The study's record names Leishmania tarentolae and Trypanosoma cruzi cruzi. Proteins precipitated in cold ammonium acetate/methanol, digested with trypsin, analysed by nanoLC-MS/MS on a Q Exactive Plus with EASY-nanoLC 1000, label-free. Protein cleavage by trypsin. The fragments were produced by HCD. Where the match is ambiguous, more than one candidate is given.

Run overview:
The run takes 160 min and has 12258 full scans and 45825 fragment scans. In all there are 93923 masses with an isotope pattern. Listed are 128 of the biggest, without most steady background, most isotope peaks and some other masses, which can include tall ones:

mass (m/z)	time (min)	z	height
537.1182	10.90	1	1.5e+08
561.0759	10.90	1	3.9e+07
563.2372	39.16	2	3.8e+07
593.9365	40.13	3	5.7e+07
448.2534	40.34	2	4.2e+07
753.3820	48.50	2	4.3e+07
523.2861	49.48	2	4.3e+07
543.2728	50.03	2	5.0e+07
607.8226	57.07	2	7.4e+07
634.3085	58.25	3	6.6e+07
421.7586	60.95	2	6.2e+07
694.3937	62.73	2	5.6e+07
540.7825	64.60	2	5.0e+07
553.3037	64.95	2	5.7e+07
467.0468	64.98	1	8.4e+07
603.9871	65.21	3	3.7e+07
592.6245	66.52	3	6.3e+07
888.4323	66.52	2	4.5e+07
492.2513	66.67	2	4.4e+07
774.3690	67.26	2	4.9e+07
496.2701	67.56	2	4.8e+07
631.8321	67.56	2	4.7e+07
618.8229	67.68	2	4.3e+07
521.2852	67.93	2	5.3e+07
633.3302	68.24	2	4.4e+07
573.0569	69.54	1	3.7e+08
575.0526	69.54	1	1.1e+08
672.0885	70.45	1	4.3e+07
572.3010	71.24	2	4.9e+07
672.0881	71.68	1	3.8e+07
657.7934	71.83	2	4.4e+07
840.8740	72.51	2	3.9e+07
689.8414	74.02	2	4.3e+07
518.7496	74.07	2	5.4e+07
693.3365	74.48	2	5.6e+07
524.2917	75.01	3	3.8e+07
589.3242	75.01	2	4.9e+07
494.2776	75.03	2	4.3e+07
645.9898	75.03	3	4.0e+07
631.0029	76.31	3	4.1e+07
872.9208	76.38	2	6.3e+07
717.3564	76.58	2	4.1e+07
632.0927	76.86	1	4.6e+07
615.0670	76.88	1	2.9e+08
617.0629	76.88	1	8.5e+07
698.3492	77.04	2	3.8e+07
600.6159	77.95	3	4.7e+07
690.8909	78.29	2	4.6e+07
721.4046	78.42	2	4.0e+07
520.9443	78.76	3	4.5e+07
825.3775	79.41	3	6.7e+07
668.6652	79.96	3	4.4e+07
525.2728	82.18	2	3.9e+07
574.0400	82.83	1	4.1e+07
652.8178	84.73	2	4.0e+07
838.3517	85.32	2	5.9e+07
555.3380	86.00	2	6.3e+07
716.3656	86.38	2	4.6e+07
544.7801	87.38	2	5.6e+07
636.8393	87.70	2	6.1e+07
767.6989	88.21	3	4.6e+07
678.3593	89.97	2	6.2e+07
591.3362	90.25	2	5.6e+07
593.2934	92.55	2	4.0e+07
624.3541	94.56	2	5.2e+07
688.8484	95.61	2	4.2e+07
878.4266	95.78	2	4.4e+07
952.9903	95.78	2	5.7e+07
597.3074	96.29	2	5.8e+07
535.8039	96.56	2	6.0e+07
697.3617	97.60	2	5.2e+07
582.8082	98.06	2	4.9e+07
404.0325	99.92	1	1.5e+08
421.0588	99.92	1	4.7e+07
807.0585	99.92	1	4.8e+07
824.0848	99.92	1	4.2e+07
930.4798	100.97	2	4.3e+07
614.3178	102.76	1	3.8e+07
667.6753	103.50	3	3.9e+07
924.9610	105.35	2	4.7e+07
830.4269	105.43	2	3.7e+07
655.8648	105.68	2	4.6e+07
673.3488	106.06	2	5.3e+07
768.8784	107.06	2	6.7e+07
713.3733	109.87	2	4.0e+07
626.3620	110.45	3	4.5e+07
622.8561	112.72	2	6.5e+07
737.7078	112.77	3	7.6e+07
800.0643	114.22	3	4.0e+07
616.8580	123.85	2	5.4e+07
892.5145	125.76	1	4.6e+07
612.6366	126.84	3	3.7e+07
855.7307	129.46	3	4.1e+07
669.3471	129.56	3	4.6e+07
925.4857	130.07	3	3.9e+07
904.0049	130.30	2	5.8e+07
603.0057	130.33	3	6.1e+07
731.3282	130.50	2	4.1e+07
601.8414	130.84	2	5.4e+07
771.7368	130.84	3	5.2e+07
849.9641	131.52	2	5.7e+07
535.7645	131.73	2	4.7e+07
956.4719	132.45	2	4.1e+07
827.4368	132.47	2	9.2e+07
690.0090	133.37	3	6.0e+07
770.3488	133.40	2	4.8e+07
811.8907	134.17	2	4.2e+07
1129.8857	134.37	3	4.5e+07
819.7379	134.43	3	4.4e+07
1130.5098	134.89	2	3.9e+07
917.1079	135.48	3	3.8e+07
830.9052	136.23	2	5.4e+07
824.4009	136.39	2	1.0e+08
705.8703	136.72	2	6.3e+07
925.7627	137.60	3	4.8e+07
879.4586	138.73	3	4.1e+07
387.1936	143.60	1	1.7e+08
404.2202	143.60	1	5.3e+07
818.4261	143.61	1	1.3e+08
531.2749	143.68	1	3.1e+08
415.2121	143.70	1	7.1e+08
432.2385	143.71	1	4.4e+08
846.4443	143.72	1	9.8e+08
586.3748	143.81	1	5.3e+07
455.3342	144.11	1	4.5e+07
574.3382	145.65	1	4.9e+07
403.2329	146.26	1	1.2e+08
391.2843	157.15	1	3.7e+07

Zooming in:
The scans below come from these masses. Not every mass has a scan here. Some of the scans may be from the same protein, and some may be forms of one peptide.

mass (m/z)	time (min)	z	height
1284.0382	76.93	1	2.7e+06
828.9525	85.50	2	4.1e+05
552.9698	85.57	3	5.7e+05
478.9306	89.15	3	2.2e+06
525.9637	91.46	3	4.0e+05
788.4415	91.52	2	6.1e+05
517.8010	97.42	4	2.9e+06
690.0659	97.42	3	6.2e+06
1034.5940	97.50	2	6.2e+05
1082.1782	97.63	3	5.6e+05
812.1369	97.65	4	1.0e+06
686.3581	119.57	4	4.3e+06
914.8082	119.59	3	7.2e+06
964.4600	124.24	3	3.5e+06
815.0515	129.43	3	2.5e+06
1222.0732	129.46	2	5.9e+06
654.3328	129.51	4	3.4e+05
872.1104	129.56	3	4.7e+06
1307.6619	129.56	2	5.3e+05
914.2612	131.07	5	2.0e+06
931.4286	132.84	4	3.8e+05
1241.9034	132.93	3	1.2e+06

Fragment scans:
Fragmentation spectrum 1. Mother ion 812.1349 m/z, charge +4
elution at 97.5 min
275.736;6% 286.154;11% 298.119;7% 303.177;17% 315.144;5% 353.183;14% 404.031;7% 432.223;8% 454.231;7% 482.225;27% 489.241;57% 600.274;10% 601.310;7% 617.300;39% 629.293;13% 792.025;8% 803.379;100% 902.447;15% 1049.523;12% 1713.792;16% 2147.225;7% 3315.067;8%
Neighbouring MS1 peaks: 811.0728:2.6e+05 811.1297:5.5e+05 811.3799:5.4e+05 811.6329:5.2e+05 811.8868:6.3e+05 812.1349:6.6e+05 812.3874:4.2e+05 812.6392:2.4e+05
Fragment ions:
286.15: y2-NH3
303.18: y2
315.14: int(WQ)
353.18: int(PPSA)
432.22: y3
482.23: int(PPSAE)
489.24: y4
600.27: y5-NH3
617.30: y5
629.29: int(PPSAEF)
803.38: y6
902.45: y7
1049.52: y8
1713.79: b16
Best hit: YDDGSKKPASEMAHPVPPSAEFVWQGEQR as its M+2 isotope (confidence 90%)
Protein: Pentacotripeptide-repeat region of PRORP domain-containing protein (LtaPh_2017200, A0A640KET7)

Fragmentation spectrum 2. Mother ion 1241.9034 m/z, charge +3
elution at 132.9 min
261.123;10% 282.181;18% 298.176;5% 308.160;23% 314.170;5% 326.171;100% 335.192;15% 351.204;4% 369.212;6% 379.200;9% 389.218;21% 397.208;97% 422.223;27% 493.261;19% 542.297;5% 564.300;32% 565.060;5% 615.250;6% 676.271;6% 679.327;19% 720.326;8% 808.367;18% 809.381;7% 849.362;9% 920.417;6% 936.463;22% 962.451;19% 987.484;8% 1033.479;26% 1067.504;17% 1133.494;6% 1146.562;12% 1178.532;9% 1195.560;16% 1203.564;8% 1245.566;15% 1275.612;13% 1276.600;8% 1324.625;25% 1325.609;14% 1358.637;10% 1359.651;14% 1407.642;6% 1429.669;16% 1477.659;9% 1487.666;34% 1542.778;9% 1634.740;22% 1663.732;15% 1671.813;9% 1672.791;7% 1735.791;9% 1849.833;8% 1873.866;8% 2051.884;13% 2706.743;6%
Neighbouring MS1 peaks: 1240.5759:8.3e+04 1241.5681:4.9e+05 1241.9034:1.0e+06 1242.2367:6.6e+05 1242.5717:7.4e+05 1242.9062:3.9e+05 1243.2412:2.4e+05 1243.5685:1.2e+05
Fragment ions:
261.12: int(PY)
282.18: int(PLA)
298.18: a3
308.16: b3-H2O
314.17: int(EIA)
326.17: b3
335.19: y3
369.21: a4
379.20: b4-H2O
389.22: int(PYK)
397.21: b4
422.22: y4
493.26: y5
542.30: int(PLAPY)
564.30: y6
679.33: y7
808.37: y8
936.46: y9
987.48: b9
1067.50: y10
1178.53: y11-NH3
1195.56: y11
1245.57: b11
1358.64: b12
1359.65: b12 13C
1429.67: b13
1487.67: y13
1542.78: b14
1634.74: y14
1663.73: y29++
1671.81: b15
1735.79: y15
1849.83: y16
1873.87: b17
2051.88: y18
Best hit: DPLAPYKSDEEIALESDNTFYEQMKEDAASSTK as its M+1 isotope (confidence 99%)
Protein: Pentacotripeptide-repeat region of PRORP domain-containing protein (LtaPh_2017200, A0A640KET7)

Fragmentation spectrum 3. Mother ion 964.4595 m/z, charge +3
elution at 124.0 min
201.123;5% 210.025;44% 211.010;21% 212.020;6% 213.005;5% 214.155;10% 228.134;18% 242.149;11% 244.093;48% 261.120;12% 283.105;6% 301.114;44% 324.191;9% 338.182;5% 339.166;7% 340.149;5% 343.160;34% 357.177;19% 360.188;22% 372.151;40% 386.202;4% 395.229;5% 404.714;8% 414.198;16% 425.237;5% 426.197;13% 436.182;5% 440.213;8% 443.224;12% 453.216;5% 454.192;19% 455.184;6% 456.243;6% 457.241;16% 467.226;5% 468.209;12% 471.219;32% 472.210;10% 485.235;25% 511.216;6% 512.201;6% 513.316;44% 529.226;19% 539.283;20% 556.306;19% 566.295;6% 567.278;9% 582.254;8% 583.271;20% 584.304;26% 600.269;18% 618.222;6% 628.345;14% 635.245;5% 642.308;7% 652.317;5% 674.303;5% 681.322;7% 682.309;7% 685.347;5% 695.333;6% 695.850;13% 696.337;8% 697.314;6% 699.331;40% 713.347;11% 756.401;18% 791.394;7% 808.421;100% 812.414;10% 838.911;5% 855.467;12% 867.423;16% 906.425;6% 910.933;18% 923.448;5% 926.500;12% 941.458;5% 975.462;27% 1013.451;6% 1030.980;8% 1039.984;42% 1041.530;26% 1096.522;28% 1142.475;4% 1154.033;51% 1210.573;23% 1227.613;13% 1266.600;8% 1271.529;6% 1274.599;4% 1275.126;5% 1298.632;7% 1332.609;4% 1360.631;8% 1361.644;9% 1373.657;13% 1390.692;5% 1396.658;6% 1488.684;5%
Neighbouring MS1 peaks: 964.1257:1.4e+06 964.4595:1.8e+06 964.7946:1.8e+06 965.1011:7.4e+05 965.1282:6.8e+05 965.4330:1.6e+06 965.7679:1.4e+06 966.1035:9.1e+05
Fragment ions:
214.16: int(QL-CO)
228.13: b3
242.15: int(QL)
244.09: int(DQ)
301.11: int(GDQ)
338.18: y2
343.16: b4
357.18: int(DQL)
372.15: int(AGDQ)
404.71: y5++
414.20: int(GDQL)
443.22: a5
454.19: b5-NH3
471.22: b5
556.31: a6
566.30: b6-H2O
567.28: b6-NH3
583.27: int(PGELAD)
584.30: b6
681.32: b7-H2O
682.31: b7-NH3
695.85: y11++
699.33: b7
791.39: y5-NH3
808.42: y5
812.41: b8
838.91: y14++
867.42: y15++
906.43: y6-NH3
910.93: y16++
923.45: y6
941.46: b9
975.46: y17++
1030.98: y18-H2O++
1039.98: y18++
1096.52: y19++
1154.03: y20++
1210.57: y21++
1274.60: y22++
1360.63: y24++
1373.66: y11-NH3
1390.69: y11
Best hit: VAGDQLDIEESGATNPGELADWRQYR as its M+1 isotope (confidence 99%)
Protein: Pentacotripeptide-repeat region of PRORP domain-containing protein (LtaPh_2017200, A0A640KET7)

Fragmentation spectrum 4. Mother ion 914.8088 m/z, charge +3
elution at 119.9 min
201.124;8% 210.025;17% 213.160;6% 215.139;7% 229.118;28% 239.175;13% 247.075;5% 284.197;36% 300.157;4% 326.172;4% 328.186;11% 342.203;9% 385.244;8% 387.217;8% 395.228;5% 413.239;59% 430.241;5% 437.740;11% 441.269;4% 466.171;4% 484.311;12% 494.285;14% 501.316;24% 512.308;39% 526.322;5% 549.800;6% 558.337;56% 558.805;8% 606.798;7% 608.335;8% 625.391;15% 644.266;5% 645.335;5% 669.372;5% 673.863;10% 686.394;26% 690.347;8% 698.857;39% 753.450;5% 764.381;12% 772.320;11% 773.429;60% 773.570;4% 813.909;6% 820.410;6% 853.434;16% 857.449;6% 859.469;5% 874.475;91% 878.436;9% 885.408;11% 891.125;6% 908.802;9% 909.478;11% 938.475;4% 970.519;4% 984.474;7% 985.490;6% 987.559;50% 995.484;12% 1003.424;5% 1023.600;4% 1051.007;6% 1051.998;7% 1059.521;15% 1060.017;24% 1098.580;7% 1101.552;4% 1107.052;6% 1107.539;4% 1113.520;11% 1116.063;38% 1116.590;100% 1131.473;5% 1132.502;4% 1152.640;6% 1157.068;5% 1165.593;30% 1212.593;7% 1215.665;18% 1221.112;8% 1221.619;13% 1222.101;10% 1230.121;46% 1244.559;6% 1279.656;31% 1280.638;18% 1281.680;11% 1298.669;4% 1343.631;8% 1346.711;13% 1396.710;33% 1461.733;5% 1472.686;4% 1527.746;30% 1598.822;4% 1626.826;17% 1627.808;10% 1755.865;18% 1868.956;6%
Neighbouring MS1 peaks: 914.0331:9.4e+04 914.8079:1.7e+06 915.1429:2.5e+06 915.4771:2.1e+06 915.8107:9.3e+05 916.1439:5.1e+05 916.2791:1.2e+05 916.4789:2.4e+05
Fragment ions:
201.12: int(VE-CO)
213.16: int(LV)
215.14: int(LT)
229.12: int(VE)
247.08: int(DM)
284.20: b3
328.19: int(VEV)
342.20: int(LVE)
385.24: a4
387.22: y7++
395.23: b4-H2O
413.24: b4
437.74: y8++
441.27: int(LVEV)
484.31: a5
494.29: y9++
501.32: y4
512.31: b5
549.80: y10-H2O++
558.34: y5
558.81: y10++
608.34: y11++
625.39: b6
669.37: y6-NH3
673.86: y12++
686.39: y6
690.35: b12-NH3++
698.86: b12++
753.45: b7
764.38: b13++
773.43: y7
813.91: b14++
820.41: y21+++
853.43: y22+++
857.45: y8-NH3
874.48: y8
878.44: b15++
891.13: y23+++
908.80: precursor-H2O+++
938.48: y16++
970.52: y9-NH3
985.49: b17++
987.56: y9
995.48: y17++
1023.60: b9
1051.01: y18-NH3++
1059.52: y18++
1060.02: y18++ 13C
1098.58: y10-H2O
1107.05: y19-H2O++
1107.54: y19-NH3++
1116.06: y19++
1116.59: y10
1152.64: b10
1157.07: y20-NH3++
1165.59: y20++
1215.67: y11
1221.11: y21-H2O++
1221.62: y21-NH3++
1230.12: y21++
1279.66: y22++
1281.68: b11
1298.67: b23++
1346.71: y12
1396.71: b12
1461.73: y13
1527.75: b13
1598.82: a14
1626.83: b14
1755.87: b15
1868.96: b16
Best hit: ALVEVLQNREEDMVELTSQGPTRK (confidence 99%)
Protein: Pentacotripeptide-repeat region of PRORP domain-containing protein (LtaPh_2017200, A0A640KET7)

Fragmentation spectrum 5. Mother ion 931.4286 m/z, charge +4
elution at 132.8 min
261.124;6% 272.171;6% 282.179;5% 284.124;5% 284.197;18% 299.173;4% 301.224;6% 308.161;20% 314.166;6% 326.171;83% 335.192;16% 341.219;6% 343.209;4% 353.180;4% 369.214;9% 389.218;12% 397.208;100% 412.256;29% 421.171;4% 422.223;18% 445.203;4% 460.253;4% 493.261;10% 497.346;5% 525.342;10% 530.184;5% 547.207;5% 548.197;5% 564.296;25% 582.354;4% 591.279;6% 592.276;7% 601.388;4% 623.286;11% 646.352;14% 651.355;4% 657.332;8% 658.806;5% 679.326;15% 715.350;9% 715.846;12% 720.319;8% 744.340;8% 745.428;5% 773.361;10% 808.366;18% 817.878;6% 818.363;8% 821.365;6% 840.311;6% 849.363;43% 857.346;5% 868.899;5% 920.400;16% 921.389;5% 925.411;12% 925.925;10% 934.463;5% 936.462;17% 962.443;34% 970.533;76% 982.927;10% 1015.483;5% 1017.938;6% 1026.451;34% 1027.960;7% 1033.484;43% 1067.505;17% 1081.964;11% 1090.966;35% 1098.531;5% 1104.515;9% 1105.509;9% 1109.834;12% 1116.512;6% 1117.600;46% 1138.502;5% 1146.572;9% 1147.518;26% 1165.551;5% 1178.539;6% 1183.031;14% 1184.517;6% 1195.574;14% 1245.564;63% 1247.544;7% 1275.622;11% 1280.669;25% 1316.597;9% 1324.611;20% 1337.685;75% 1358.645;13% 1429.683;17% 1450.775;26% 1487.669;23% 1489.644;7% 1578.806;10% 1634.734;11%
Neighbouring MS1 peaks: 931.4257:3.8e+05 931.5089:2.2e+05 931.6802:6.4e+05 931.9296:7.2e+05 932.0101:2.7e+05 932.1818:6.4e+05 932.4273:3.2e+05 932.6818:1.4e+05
Fragment ions:
261.12: int(PY)
282.18: int(PLA)
308.16: b3-H2O
326.17: b3
335.19: y3
369.21: a4
389.22: int(PYK)
397.21: b4
421.17: int(YEQ)
422.22: y4
460.25: int(APYK)
493.26: y5
564.30: y6
591.28: int(PYKSD)
623.29: b11++
657.33: b6
679.33: y7
715.35: b13++
715.85: b13++ 13C
720.32: int(PYKSDE)
744.34: y13++
808.37: y8
817.88: y14++
925.41: y16++
936.46: y9
982.93: y17++
1017.94: y18-NH3++
1026.45: y18++
1067.51: y10
1081.96: y19-H2O++
1090.97: y19++
1116.51: b10
1138.50: y20-H2O++
1147.52: y20++
1178.54: y11-NH3
1183.03: y21++
1195.57: y11
1245.56: b11
1324.61: y12
1358.65: b12
1429.68: b13
1487.67: y13
1634.73: y14
Best hit: DPLAPYKSDEEIALESDNTFYEQMKEDAASSTK (confidence 99%)
Protein: Pentacotripeptide-repeat region of PRORP domain-containing protein (LtaPh_2017200, A0A640KET7)
Probable second peptide in the scan: AVIQLGYFPNITTTAPR [z=2] - y2 272.17, b3 284.20, y3 343.21, b4 412.26, b5 525.34, y6 646.35, b7 745.43, y9 970.53, y10 1117.60, y11 1280.67, y12 1337.69, y13 1450.78

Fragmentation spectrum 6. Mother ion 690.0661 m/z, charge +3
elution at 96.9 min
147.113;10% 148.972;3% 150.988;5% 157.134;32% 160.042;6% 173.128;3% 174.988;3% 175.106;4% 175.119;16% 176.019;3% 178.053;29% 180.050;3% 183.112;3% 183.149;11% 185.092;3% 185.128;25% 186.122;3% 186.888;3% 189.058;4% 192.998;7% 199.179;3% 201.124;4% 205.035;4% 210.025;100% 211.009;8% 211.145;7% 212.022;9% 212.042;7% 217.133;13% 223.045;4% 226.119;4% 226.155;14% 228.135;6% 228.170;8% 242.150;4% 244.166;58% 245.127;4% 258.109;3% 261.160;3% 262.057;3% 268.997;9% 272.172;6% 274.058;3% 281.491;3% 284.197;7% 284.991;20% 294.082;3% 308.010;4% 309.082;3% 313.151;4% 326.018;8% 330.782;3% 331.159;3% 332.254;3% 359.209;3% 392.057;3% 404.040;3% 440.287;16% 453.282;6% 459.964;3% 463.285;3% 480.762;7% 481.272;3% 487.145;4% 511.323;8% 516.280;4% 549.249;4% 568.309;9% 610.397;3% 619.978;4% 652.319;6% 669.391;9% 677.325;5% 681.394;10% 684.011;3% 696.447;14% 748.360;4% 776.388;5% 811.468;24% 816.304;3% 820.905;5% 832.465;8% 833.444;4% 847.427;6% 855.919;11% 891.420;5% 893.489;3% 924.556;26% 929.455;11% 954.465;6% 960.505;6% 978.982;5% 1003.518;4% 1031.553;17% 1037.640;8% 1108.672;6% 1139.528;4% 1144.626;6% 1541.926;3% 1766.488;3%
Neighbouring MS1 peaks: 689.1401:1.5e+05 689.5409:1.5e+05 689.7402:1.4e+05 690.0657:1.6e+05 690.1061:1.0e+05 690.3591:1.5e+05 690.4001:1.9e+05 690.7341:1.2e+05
Fragment ions:
147.11: y1
157.13: a2
185.13: b2
226.16: y2-H2O
244.17: y2
284.20: b3
440.29: y4
480.76: b8++
511.32: y5
516.28: b9++
669.39: b6
696.45: y7
811.47: y8
924.56: y9
1031.55: b9
1037.64: y10
1108.67: y11
1144.63: b10
Best hit: AIVKQEYQAILDGKAPVPK (confidence 99%)
Protein: Pentacotripeptide-repeat region of PRORP domain-containing protein (LtaPh_2017200, A0A640KET7)

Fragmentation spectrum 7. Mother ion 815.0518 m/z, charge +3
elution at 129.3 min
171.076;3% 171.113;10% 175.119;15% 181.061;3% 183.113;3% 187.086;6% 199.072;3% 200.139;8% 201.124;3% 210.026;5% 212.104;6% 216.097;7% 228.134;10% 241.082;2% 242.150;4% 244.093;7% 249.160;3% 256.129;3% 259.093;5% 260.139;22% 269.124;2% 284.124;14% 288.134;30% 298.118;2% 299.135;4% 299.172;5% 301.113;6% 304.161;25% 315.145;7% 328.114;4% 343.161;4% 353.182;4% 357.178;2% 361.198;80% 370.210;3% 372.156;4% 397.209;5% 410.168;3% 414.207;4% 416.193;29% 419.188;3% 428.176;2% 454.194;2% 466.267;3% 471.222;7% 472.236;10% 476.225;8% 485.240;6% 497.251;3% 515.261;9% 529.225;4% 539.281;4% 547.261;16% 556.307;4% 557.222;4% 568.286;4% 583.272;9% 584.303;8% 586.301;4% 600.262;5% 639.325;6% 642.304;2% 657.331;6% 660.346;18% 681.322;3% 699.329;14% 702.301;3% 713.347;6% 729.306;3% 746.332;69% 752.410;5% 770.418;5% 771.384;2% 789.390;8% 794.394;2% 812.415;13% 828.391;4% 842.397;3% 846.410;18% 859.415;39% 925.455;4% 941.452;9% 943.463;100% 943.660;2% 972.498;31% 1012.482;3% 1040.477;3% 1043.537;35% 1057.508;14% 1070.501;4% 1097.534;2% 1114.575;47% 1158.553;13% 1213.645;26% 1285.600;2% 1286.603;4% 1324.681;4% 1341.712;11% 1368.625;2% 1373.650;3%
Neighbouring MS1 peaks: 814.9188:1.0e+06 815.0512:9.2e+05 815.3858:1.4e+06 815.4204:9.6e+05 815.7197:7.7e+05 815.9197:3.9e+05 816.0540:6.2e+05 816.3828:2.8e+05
Fragment ions:
171.11: b2
175.12: y1
200.14: a3
212.10: int(NP)
216.10: int(TN)
228.13: b3
241.08: int(EE-H2O)
242.15: int(QL)
244.09: int(DQ)
259.09: int(EE)
269.12: int(NPG)
284.12: int(PGE)
301.11: int(GDQ)
343.16: b4
357.18: int(DQL)
361.20: y2
397.21: int(PGEL)
454.19: b5-NH3
471.22: b5
472.24: y8++
476.23: y3
547.26: y4
556.31: a6
583.27: int(PGELAD)
584.30: b6
660.35: y5
681.32: b7-H2O
699.33: b7
771.38: y6-H2O
789.39: y6
812.42: b8
846.41: y7
925.46: y8-H2O
941.45: b9
943.46: y8
1040.48: y9-NH3
1057.51: y9
1070.50: b10
1158.55: y10
1285.60: b13
1286.60: y12
1368.63: b14-H2O
1373.65: y13
Best hit: VAGDQLDIEESGATNPGELADWR (confidence 99%)
Protein: Pentacotripeptide-repeat region of PRORP domain-containing protein (LtaPh_2017200, A0A640KET7)

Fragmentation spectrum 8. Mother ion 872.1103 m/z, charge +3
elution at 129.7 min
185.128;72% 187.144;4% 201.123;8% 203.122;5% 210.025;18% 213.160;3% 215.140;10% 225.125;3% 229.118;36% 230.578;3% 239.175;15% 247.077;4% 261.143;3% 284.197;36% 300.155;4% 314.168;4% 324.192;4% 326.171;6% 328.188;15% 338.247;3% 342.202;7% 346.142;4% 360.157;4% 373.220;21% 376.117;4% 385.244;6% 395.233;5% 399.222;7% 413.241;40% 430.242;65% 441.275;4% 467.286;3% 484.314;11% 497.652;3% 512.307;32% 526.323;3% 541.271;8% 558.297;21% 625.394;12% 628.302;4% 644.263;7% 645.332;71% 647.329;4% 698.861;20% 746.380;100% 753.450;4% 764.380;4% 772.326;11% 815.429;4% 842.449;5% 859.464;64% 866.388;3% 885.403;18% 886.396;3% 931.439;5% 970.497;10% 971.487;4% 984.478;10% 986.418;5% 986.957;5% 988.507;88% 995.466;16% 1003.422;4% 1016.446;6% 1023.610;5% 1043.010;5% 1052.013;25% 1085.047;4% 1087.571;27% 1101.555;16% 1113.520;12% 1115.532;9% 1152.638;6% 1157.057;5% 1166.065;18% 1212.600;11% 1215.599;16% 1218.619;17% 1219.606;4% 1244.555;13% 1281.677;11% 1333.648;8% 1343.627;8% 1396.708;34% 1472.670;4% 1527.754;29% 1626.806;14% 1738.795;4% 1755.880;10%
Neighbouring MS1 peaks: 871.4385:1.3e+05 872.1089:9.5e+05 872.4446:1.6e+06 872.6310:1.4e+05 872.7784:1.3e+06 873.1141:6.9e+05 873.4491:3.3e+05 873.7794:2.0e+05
Against scan 4, the neutral mass is about 128.10 Da lighter. The peaks in common include scan 4's b10, b11, b12, b12++, b13, b13++, b14 and b15. Shifted by that mass: that scan's y4 to 373.22 (y3 here), y5 to 430.24 (y4 here), y6 to 558.30 (y5 here), y7 to 645.33 (y6 here), y8 to 746.38 (y7 here).
Fragment ions:
185.13: b2
187.14: int(LT-CO)
201.12: int(VE-CO)
213.16: int(LV)
215.14: int(LT)
229.12: int(VE)
247.08: int(DM)
284.20: b3
314.17: y6-H2O++
324.19: int(LVE-H2O)
328.19: int(VEV)
342.20: int(LVE)
346.14: int(DMV)
360.16: int(MVE)
373.22: y3
376.12: int(EDM)
385.24: a4
395.23: b4-H2O
413.24: b4
430.24: y4
484.31: a5
512.31: b5
541.27: y5-NH3
558.30: y5
625.39: b6
628.30: y6-NH3
645.33: y6
698.86: b12++
746.38: y7
753.45: b7
764.38: b13++
842.45: y8-NH3
859.46: y8
931.44: y16++
970.50: y9-H2O
971.49: y9-NH3
986.96: y17-NH3++
988.51: y9
995.47: y17++
1023.61: b9
1043.01: y18-H2O++
1052.01: y18++
1087.57: y10
1101.56: y19++
1152.64: b10
1157.06: y20-H2O++
1166.07: y20++
1215.60: y21++
1218.62: y11
1281.68: b11
1333.65: y12
1396.71: b12
1527.75: b13
1626.81: b14
1755.88: b15
Best hit: ALVEVLQNREEDMVELTSQGPTR (confidence 99%)
Protein: Pentacotripeptide-repeat region of PRORP domain-containing protein (LtaPh_2017200, A0A640KET7)

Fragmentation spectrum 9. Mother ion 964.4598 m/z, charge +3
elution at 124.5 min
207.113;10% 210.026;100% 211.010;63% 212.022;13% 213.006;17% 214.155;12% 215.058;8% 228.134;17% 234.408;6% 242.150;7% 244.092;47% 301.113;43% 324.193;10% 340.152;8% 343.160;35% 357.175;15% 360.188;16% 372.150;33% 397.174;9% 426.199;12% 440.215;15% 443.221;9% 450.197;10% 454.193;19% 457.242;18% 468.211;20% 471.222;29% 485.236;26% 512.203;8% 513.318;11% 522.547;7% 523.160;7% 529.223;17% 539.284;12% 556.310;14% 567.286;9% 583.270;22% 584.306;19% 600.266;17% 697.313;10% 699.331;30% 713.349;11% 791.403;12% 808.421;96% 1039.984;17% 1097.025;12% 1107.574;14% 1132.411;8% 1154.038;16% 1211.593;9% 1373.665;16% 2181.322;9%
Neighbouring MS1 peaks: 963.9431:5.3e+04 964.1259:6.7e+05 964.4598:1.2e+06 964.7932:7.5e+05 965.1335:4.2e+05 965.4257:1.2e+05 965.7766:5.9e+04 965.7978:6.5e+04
Fragment ions:
228.13: b3
244.09: int(AGD)
301.11: int(GDQ)
343.16: b4
357.18: int(DQL)
372.15: int(AGDQ)
454.19: b5-NH3
471.22: b5
556.31: a6
567.29: b6-NH3
583.27: int(PGELAD)
584.31: b6
699.33: b7
791.40: y5-NH3
808.42: y5
1039.98: y18++
1107.57: y8
1154.04: y20++
1373.67: y11-NH3
Best hit: VAGDQLDIEESGATNPGELADWRQYR as its M+1 isotope (confidence 90%)
Protein: Pentacotripeptide-repeat region of PRORP domain-containing protein (LtaPh_2017200, A0A640KET7)

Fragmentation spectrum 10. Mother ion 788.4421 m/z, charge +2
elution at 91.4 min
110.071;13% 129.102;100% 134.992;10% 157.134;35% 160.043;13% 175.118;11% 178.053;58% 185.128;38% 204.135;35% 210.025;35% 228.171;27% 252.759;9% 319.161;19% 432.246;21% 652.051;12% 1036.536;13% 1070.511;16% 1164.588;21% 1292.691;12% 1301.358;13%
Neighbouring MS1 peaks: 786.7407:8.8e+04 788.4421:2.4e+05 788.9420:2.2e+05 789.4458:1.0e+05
Against scan 6, the neutral mass is about 492.31 Da lighter. The peaks in common include scan 6's b2. Shifted by that mass: scan 6's y7 to 204.14 (y2 here), y8 to 319.16 (y3 here), y9 to 432.25 (y4 here).
Fragment ions:
129.10: y1-H2O
157.13: a2
185.13: b2
204.14: y2
319.16: y3
432.25: y4
1036.54: y9
1164.59: y10
1292.69: y11
Best hit: AIVKQEYQAILDGK (confidence 99%)
Protein: Pentacotripeptide-repeat region of PRORP domain-containing protein (LtaPh_2017200, A0A640KET7)

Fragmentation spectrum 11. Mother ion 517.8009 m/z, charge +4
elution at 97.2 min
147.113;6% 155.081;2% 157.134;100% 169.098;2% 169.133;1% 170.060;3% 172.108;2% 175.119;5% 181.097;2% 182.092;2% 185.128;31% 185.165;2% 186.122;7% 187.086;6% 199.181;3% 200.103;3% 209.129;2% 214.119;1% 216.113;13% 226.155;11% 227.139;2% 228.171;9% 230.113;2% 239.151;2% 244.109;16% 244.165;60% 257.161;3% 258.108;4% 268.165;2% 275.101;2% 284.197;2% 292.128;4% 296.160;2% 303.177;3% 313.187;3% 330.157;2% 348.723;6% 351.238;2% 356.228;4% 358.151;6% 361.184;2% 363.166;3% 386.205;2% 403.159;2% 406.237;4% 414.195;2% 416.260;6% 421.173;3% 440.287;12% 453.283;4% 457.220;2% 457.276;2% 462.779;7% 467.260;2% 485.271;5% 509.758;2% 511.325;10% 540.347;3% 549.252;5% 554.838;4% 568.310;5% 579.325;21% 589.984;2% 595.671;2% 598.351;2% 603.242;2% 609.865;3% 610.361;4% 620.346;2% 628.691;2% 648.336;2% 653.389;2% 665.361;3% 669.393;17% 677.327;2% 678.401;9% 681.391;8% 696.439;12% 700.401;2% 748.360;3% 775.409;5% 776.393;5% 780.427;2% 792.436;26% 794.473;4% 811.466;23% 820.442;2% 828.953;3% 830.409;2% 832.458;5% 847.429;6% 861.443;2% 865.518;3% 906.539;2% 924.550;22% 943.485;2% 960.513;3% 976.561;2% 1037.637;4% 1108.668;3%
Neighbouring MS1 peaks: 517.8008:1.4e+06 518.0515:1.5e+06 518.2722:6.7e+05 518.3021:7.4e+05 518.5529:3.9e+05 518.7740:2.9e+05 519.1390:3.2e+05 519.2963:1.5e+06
Same neutral mass as scan 6, at another charge and at about the same time. The peaks in common include that scan's y2, y4, y5, y7, y8, y9, y10 and y11.
Fragment ions:
147.11: y1
157.13: a2
169.10: int(AP)
172.11: int(QA-CO)
185.13: b2
186.12: int(GK)
200.10: int(QA)
226.16: y2-H2O
227.14: y2-NH3
228.17: int(VK)
230.11: int(QE-CO)
244.17: y2
257.16: int(KQ)
258.11: int(QE)
268.17: int(APV)
284.20: b3
292.13: int(YQ)
313.19: int(QAI)
348.72: y7++
356.23: int(VKQ)
363.17: int(YQA)
386.21: int(KQE)
403.16: int(QEY-H2O)
406.24: y8++
421.17: int(QEY)
440.29: y4
462.78: y9++
485.27: int(VKQE)
511.33: y5
540.35: b5
554.84: y11++
595.67: y16+++
609.87: y12-H2O++
610.36: y12-NH3++
628.69: y17+++
669.39: b6
696.44: y7
700.40: y13++
811.47: y8
820.44: y15-NH3++
828.95: y15++
832.46: b7
906.54: y9-H2O
924.55: y9
943.49: b8-NH3
960.51: b8
1037.64: y10
1108.67: y11
Best hit: AIVKQEYQAILDGKAPVPK (confidence 99%)
Protein: Pentacotripeptide-repeat region of PRORP domain-containing protein (LtaPh_2017200, A0A640KET7)

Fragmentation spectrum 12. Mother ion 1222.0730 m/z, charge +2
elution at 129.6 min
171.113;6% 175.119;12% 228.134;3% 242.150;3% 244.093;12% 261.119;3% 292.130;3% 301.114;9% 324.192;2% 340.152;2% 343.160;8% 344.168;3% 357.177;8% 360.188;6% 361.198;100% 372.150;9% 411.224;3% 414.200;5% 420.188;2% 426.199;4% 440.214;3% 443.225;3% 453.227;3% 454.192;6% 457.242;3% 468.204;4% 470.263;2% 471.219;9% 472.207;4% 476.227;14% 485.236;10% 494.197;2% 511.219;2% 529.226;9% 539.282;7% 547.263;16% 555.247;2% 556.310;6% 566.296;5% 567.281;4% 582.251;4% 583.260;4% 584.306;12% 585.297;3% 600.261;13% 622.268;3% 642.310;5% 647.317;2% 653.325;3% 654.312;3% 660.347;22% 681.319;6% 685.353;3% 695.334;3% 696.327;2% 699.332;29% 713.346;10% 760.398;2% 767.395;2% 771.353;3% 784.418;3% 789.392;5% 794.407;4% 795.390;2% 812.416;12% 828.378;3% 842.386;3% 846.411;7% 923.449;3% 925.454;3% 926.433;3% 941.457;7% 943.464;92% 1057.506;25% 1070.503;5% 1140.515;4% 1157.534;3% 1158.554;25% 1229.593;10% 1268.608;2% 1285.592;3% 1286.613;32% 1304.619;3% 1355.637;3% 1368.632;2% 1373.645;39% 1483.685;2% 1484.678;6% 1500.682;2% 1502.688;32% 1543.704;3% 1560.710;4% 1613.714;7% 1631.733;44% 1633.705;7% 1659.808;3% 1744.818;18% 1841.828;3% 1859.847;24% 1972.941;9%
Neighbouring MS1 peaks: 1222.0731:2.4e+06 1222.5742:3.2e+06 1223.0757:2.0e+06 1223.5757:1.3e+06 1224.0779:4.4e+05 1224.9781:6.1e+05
The same neutral mass as scan 7, at another charge and at about the same time. The peaks in common include scan 7's y5, y6, y7, y8, y9, y10, y12 and y13.
Fragment ions:
171.11: b2
175.12: y1
228.13: b3
242.15: int(QL)
244.09: int(DQ)
301.11: int(GDQ)
343.16: b4
344.17: y2-NH3
357.18: int(DQL)
361.20: y2
372.15: int(AGDQ)
414.20: int(GDQL)
443.23: a5
454.19: b5-NH3
470.26: int(QLDI)
471.22: b5
472.21: int(DQLD)
476.23: y3
547.26: y4
556.31: a6
566.30: b6-H2O
567.28: b6-NH3
584.31: b6
660.35: y5
681.32: b7-H2O
699.33: b7
784.42: a8
789.39: y6
794.41: b8-H2O
795.39: b8-NH3
812.42: b8
846.41: y7
923.45: b9-H2O
925.45: y8-H2O
926.43: y8-NH3
941.46: b9
943.46: y8
1057.51: y9
1070.50: b10
1140.52: b11-NH3
1157.53: b11
1158.55: y10
1229.59: y11
1268.61: y12-H2O
1285.59: b13
1286.61: y12
1355.64: y13-H2O
1368.63: b14-H2O
1373.65: y13
1484.68: y14-H2O
1500.68: b15
1502.69: y14
1613.71: y15-H2O
1631.73: y15
1744.82: y16
1841.83: y17-H2O
1859.85: y17
1972.94: y18
Best hit: VAGDQLDIEESGATNPGELADWR (confidence 99%)
Protein: Pentacotripeptide-repeat region of PRORP domain-containing protein (LtaPh_2017200, A0A640KET7)
Probable second peptide in the scan: AMYQQYVQQESEAQLNEWAK [z=2] - b5 622.27, y5 647.32, y6 760.40, y11 1304.62, y14 1659.81

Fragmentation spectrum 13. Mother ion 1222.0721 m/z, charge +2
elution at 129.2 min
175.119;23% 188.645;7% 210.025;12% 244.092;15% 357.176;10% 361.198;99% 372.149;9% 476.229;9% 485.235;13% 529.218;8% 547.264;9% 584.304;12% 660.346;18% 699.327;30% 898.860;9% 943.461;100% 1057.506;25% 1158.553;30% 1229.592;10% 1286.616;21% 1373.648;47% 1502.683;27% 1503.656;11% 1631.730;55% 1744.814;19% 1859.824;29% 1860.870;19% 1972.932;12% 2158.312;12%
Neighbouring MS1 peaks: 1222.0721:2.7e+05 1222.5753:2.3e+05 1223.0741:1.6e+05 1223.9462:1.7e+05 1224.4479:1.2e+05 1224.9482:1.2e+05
The same precursor as scan 12 and at about the same time. Recurring here: scan 12's y11, y12, y13, y14, y15, y16, y17 and y18.
Fragment ions:
175.12: y1
244.09: int(DQ)
357.18: int(DQL)
361.20: y2
372.15: int(AGDQ)
476.23: y3
547.26: y4
584.30: b6
660.35: y5
699.33: b7
943.46: y8
1057.51: y9
1158.55: y10
1229.59: y11
1286.62: y12
1373.65: y13
1502.68: y14
1631.73: y15
1744.81: y16
1859.82: y17
1972.93: y18
Best hit: VAGDQLDIEESGATNPGELADWR (confidence 99%)
Protein: Pentacotripeptide-repeat region of PRORP domain-containing protein (LtaPh_2017200, A0A640KET7)

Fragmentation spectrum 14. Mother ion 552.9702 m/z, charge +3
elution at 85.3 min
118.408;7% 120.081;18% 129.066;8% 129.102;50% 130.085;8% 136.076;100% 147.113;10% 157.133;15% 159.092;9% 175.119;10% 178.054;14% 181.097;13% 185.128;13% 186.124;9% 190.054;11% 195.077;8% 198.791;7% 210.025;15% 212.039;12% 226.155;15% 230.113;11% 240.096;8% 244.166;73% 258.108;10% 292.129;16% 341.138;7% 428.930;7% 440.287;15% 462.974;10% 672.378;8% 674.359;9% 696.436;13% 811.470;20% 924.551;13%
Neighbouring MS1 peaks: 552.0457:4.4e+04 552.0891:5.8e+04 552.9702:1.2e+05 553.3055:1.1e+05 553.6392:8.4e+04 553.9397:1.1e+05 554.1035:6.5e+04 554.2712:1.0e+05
Compared with scan 11, the neutral mass is about 411.29 Da lighter. Recurring here: scan 11's y1, y2, y4, y7, y8 and y9. Shifted by that mass: that scan's b6 to 258.11 (b2 here).
Fragment ions:
129.10: y1-H2O
130.09: y1-NH3
136.08: imm. Y
147.11: y1
157.13: int(AI-CO)
185.13: int(AI)
186.12: int(GK)
226.16: y2-H2O
230.11: a2
240.10: b2-H2O
244.17: y2
258.11: b2
292.13: int(YQ)
440.29: y4
696.44: y7
811.47: y8
924.55: y9
Best hit: QEYQAILDGKAPVPK (confidence 99%)
Protein: Pentacotripeptide-repeat region of PRORP domain-containing protein (LtaPh_2017200, A0A640KET7)

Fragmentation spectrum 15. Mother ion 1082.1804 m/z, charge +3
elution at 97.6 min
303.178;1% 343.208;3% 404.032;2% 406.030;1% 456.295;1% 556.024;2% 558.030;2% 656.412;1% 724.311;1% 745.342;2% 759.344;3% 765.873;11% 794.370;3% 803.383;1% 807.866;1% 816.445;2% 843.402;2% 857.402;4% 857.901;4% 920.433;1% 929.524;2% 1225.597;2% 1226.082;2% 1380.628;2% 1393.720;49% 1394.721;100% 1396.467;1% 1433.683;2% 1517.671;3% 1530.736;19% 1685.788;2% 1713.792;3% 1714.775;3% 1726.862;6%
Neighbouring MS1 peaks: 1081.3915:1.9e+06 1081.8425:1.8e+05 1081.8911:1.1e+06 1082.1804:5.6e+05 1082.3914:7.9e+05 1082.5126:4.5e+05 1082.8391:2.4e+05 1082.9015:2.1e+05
Fragment ions:
303.18: y2
759.34: b14++
765.87: y13++
794.37: b7
803.38: y6
807.87: b15++
857.40: b16++
857.90: b16++ 13C
1433.68: y12
1517.67: b14
1530.74: y13
1713.79: b16
1726.86: y15
Best hit: YDDGSKKPASEMAHPVPPSAEFVWQGEQR as its M+1 isotope (confidence 90%)
Protein: Pentacotripeptide-repeat region of PRORP domain-containing protein (LtaPh_2017200, A0A640KET7)

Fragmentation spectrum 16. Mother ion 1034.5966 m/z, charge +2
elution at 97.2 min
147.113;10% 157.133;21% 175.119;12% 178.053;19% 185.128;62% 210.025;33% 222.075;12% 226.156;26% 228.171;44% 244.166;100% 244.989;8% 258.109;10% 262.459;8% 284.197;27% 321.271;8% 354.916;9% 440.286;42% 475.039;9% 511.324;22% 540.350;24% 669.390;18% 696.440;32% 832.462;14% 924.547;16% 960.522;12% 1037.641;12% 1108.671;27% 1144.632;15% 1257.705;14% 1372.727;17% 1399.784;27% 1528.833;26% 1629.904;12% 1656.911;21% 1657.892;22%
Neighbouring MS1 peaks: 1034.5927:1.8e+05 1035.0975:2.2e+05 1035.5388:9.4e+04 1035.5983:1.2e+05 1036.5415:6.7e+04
Same neutral mass as scan 6, in a different charge state and at about the same time. Recurring here: scan 6's y1, y2, y4, y5, y7, y9, y10 and y11.
Fragment ions:
147.11: y1
157.13: a2
185.13: b2
226.16: y2-H2O
228.17: int(VK)
244.17: y2
258.11: int(QE)
284.20: b3
440.29: y4
511.32: y5
540.35: b5
669.39: b6
696.44: y7
832.46: b7
924.55: y9
960.52: b8
1037.64: y10
1108.67: y11
1144.63: b10
1257.71: b11
1372.73: b12
1399.78: y13
1528.83: y14
1656.91: y15
Best hit: AIVKQEYQAILDGKAPVPK (confidence 99%)
Protein: Pentacotripeptide-repeat region of PRORP domain-containing protein (LtaPh_2017200, A0A640KET7)

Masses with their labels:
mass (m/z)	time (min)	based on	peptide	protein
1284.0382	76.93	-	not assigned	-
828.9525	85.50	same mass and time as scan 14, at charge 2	QEYQAILDGKAPVPK	Pentacotripeptide-repeat region of PRORP domain-containing protein (A0A640KET7)
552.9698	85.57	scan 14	QEYQAILDGKAPVPK	Pentacotripeptide-repeat region of PRORP domain-containing protein (A0A640KET7)
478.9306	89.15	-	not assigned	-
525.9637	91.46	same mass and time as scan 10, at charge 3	AIVKQEYQAILDGK	Pentacotripeptide-repeat region of PRORP domain-containing protein (A0A640KET7)
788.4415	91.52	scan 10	AIVKQEYQAILDGK	Pentacotripeptide-repeat region of PRORP domain-containing protein (A0A640KET7)
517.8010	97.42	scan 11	AIVKQEYQAILDGKAPVPK	Pentacotripeptide-repeat region of PRORP domain-containing protein (A0A640KET7)
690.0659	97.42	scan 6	AIVKQEYQAILDGKAPVPK	Pentacotripeptide-repeat region of PRORP domain-containing protein (A0A640KET7)
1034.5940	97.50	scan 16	AIVKQEYQAILDGKAPVPK	Pentacotripeptide-repeat region of PRORP domain-containing protein (A0A640KET7)
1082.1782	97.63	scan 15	YDDGSKKPASEMAHPVPPSAEFVWQGEQR as its M+1 isotope	Pentacotripeptide-repeat region of PRORP domain-containing protein (A0A640KET7)
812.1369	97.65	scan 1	YDDGSKKPASEMAHPVPPSAEFVWQGEQR as its M+2 isotope	Pentacotripeptide-repeat region of PRORP domain-containing protein (A0A640KET7)
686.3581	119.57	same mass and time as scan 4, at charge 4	ALVEVLQNREEDMVELTSQGPTRK	Pentacotripeptide-repeat region of PRORP domain-containing protein (A0A640KET7)
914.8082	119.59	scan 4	ALVEVLQNREEDMVELTSQGPTRK	Pentacotripeptide-repeat region of PRORP domain-containing protein (A0A640KET7)
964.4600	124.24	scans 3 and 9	VAGDQLDIEESGATNPGELADWRQYR as its M+1 isotope	Pentacotripeptide-repeat region of PRORP domain-containing protein (A0A640KET7)
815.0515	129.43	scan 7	VAGDQLDIEESGATNPGELADWR	Pentacotripeptide-repeat region of PRORP domain-containing protein (A0A640KET7)
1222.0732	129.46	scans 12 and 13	VAGDQLDIEESGATNPGELADWR	Pentacotripeptide-repeat region of PRORP domain-containing protein (A0A640KET7)
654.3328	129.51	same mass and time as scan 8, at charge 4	ALVEVLQNREEDMVELTSQGPTR	Pentacotripeptide-repeat region of PRORP domain-containing protein (A0A640KET7)
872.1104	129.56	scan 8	ALVEVLQNREEDMVELTSQGPTR	Pentacotripeptide-repeat region of PRORP domain-containing protein (A0A640KET7)
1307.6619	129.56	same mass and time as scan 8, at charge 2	ALVEVLQNREEDMVELTSQGPTR	Pentacotripeptide-repeat region of PRORP domain-containing protein (A0A640KET7)
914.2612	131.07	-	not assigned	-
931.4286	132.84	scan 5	DPLAPYKSDEEIALESDNTFYEQMKEDAASSTK	Pentacotripeptide-repeat region of PRORP domain-containing protein (A0A640KET7)
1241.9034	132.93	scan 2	DPLAPYKSDEEIALESDNTFYEQMKEDAASSTK as its M+1 isotope	Pentacotripeptide-repeat region of PRORP domain-containing protein (A0A640KET7)

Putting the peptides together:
- Scans 1, 2, 3, 4, 5, 6, 7, 8, 9, 10, 11, 12, 13, 14, 15 and 16: 9 peptides of Pentacotripeptide-repeat region of PRORP domain-containing protein (LtaPh_2017200, A0A640KET7). These scans cover residues 785-803, 813-838 and 842-927 of its 1018 residues.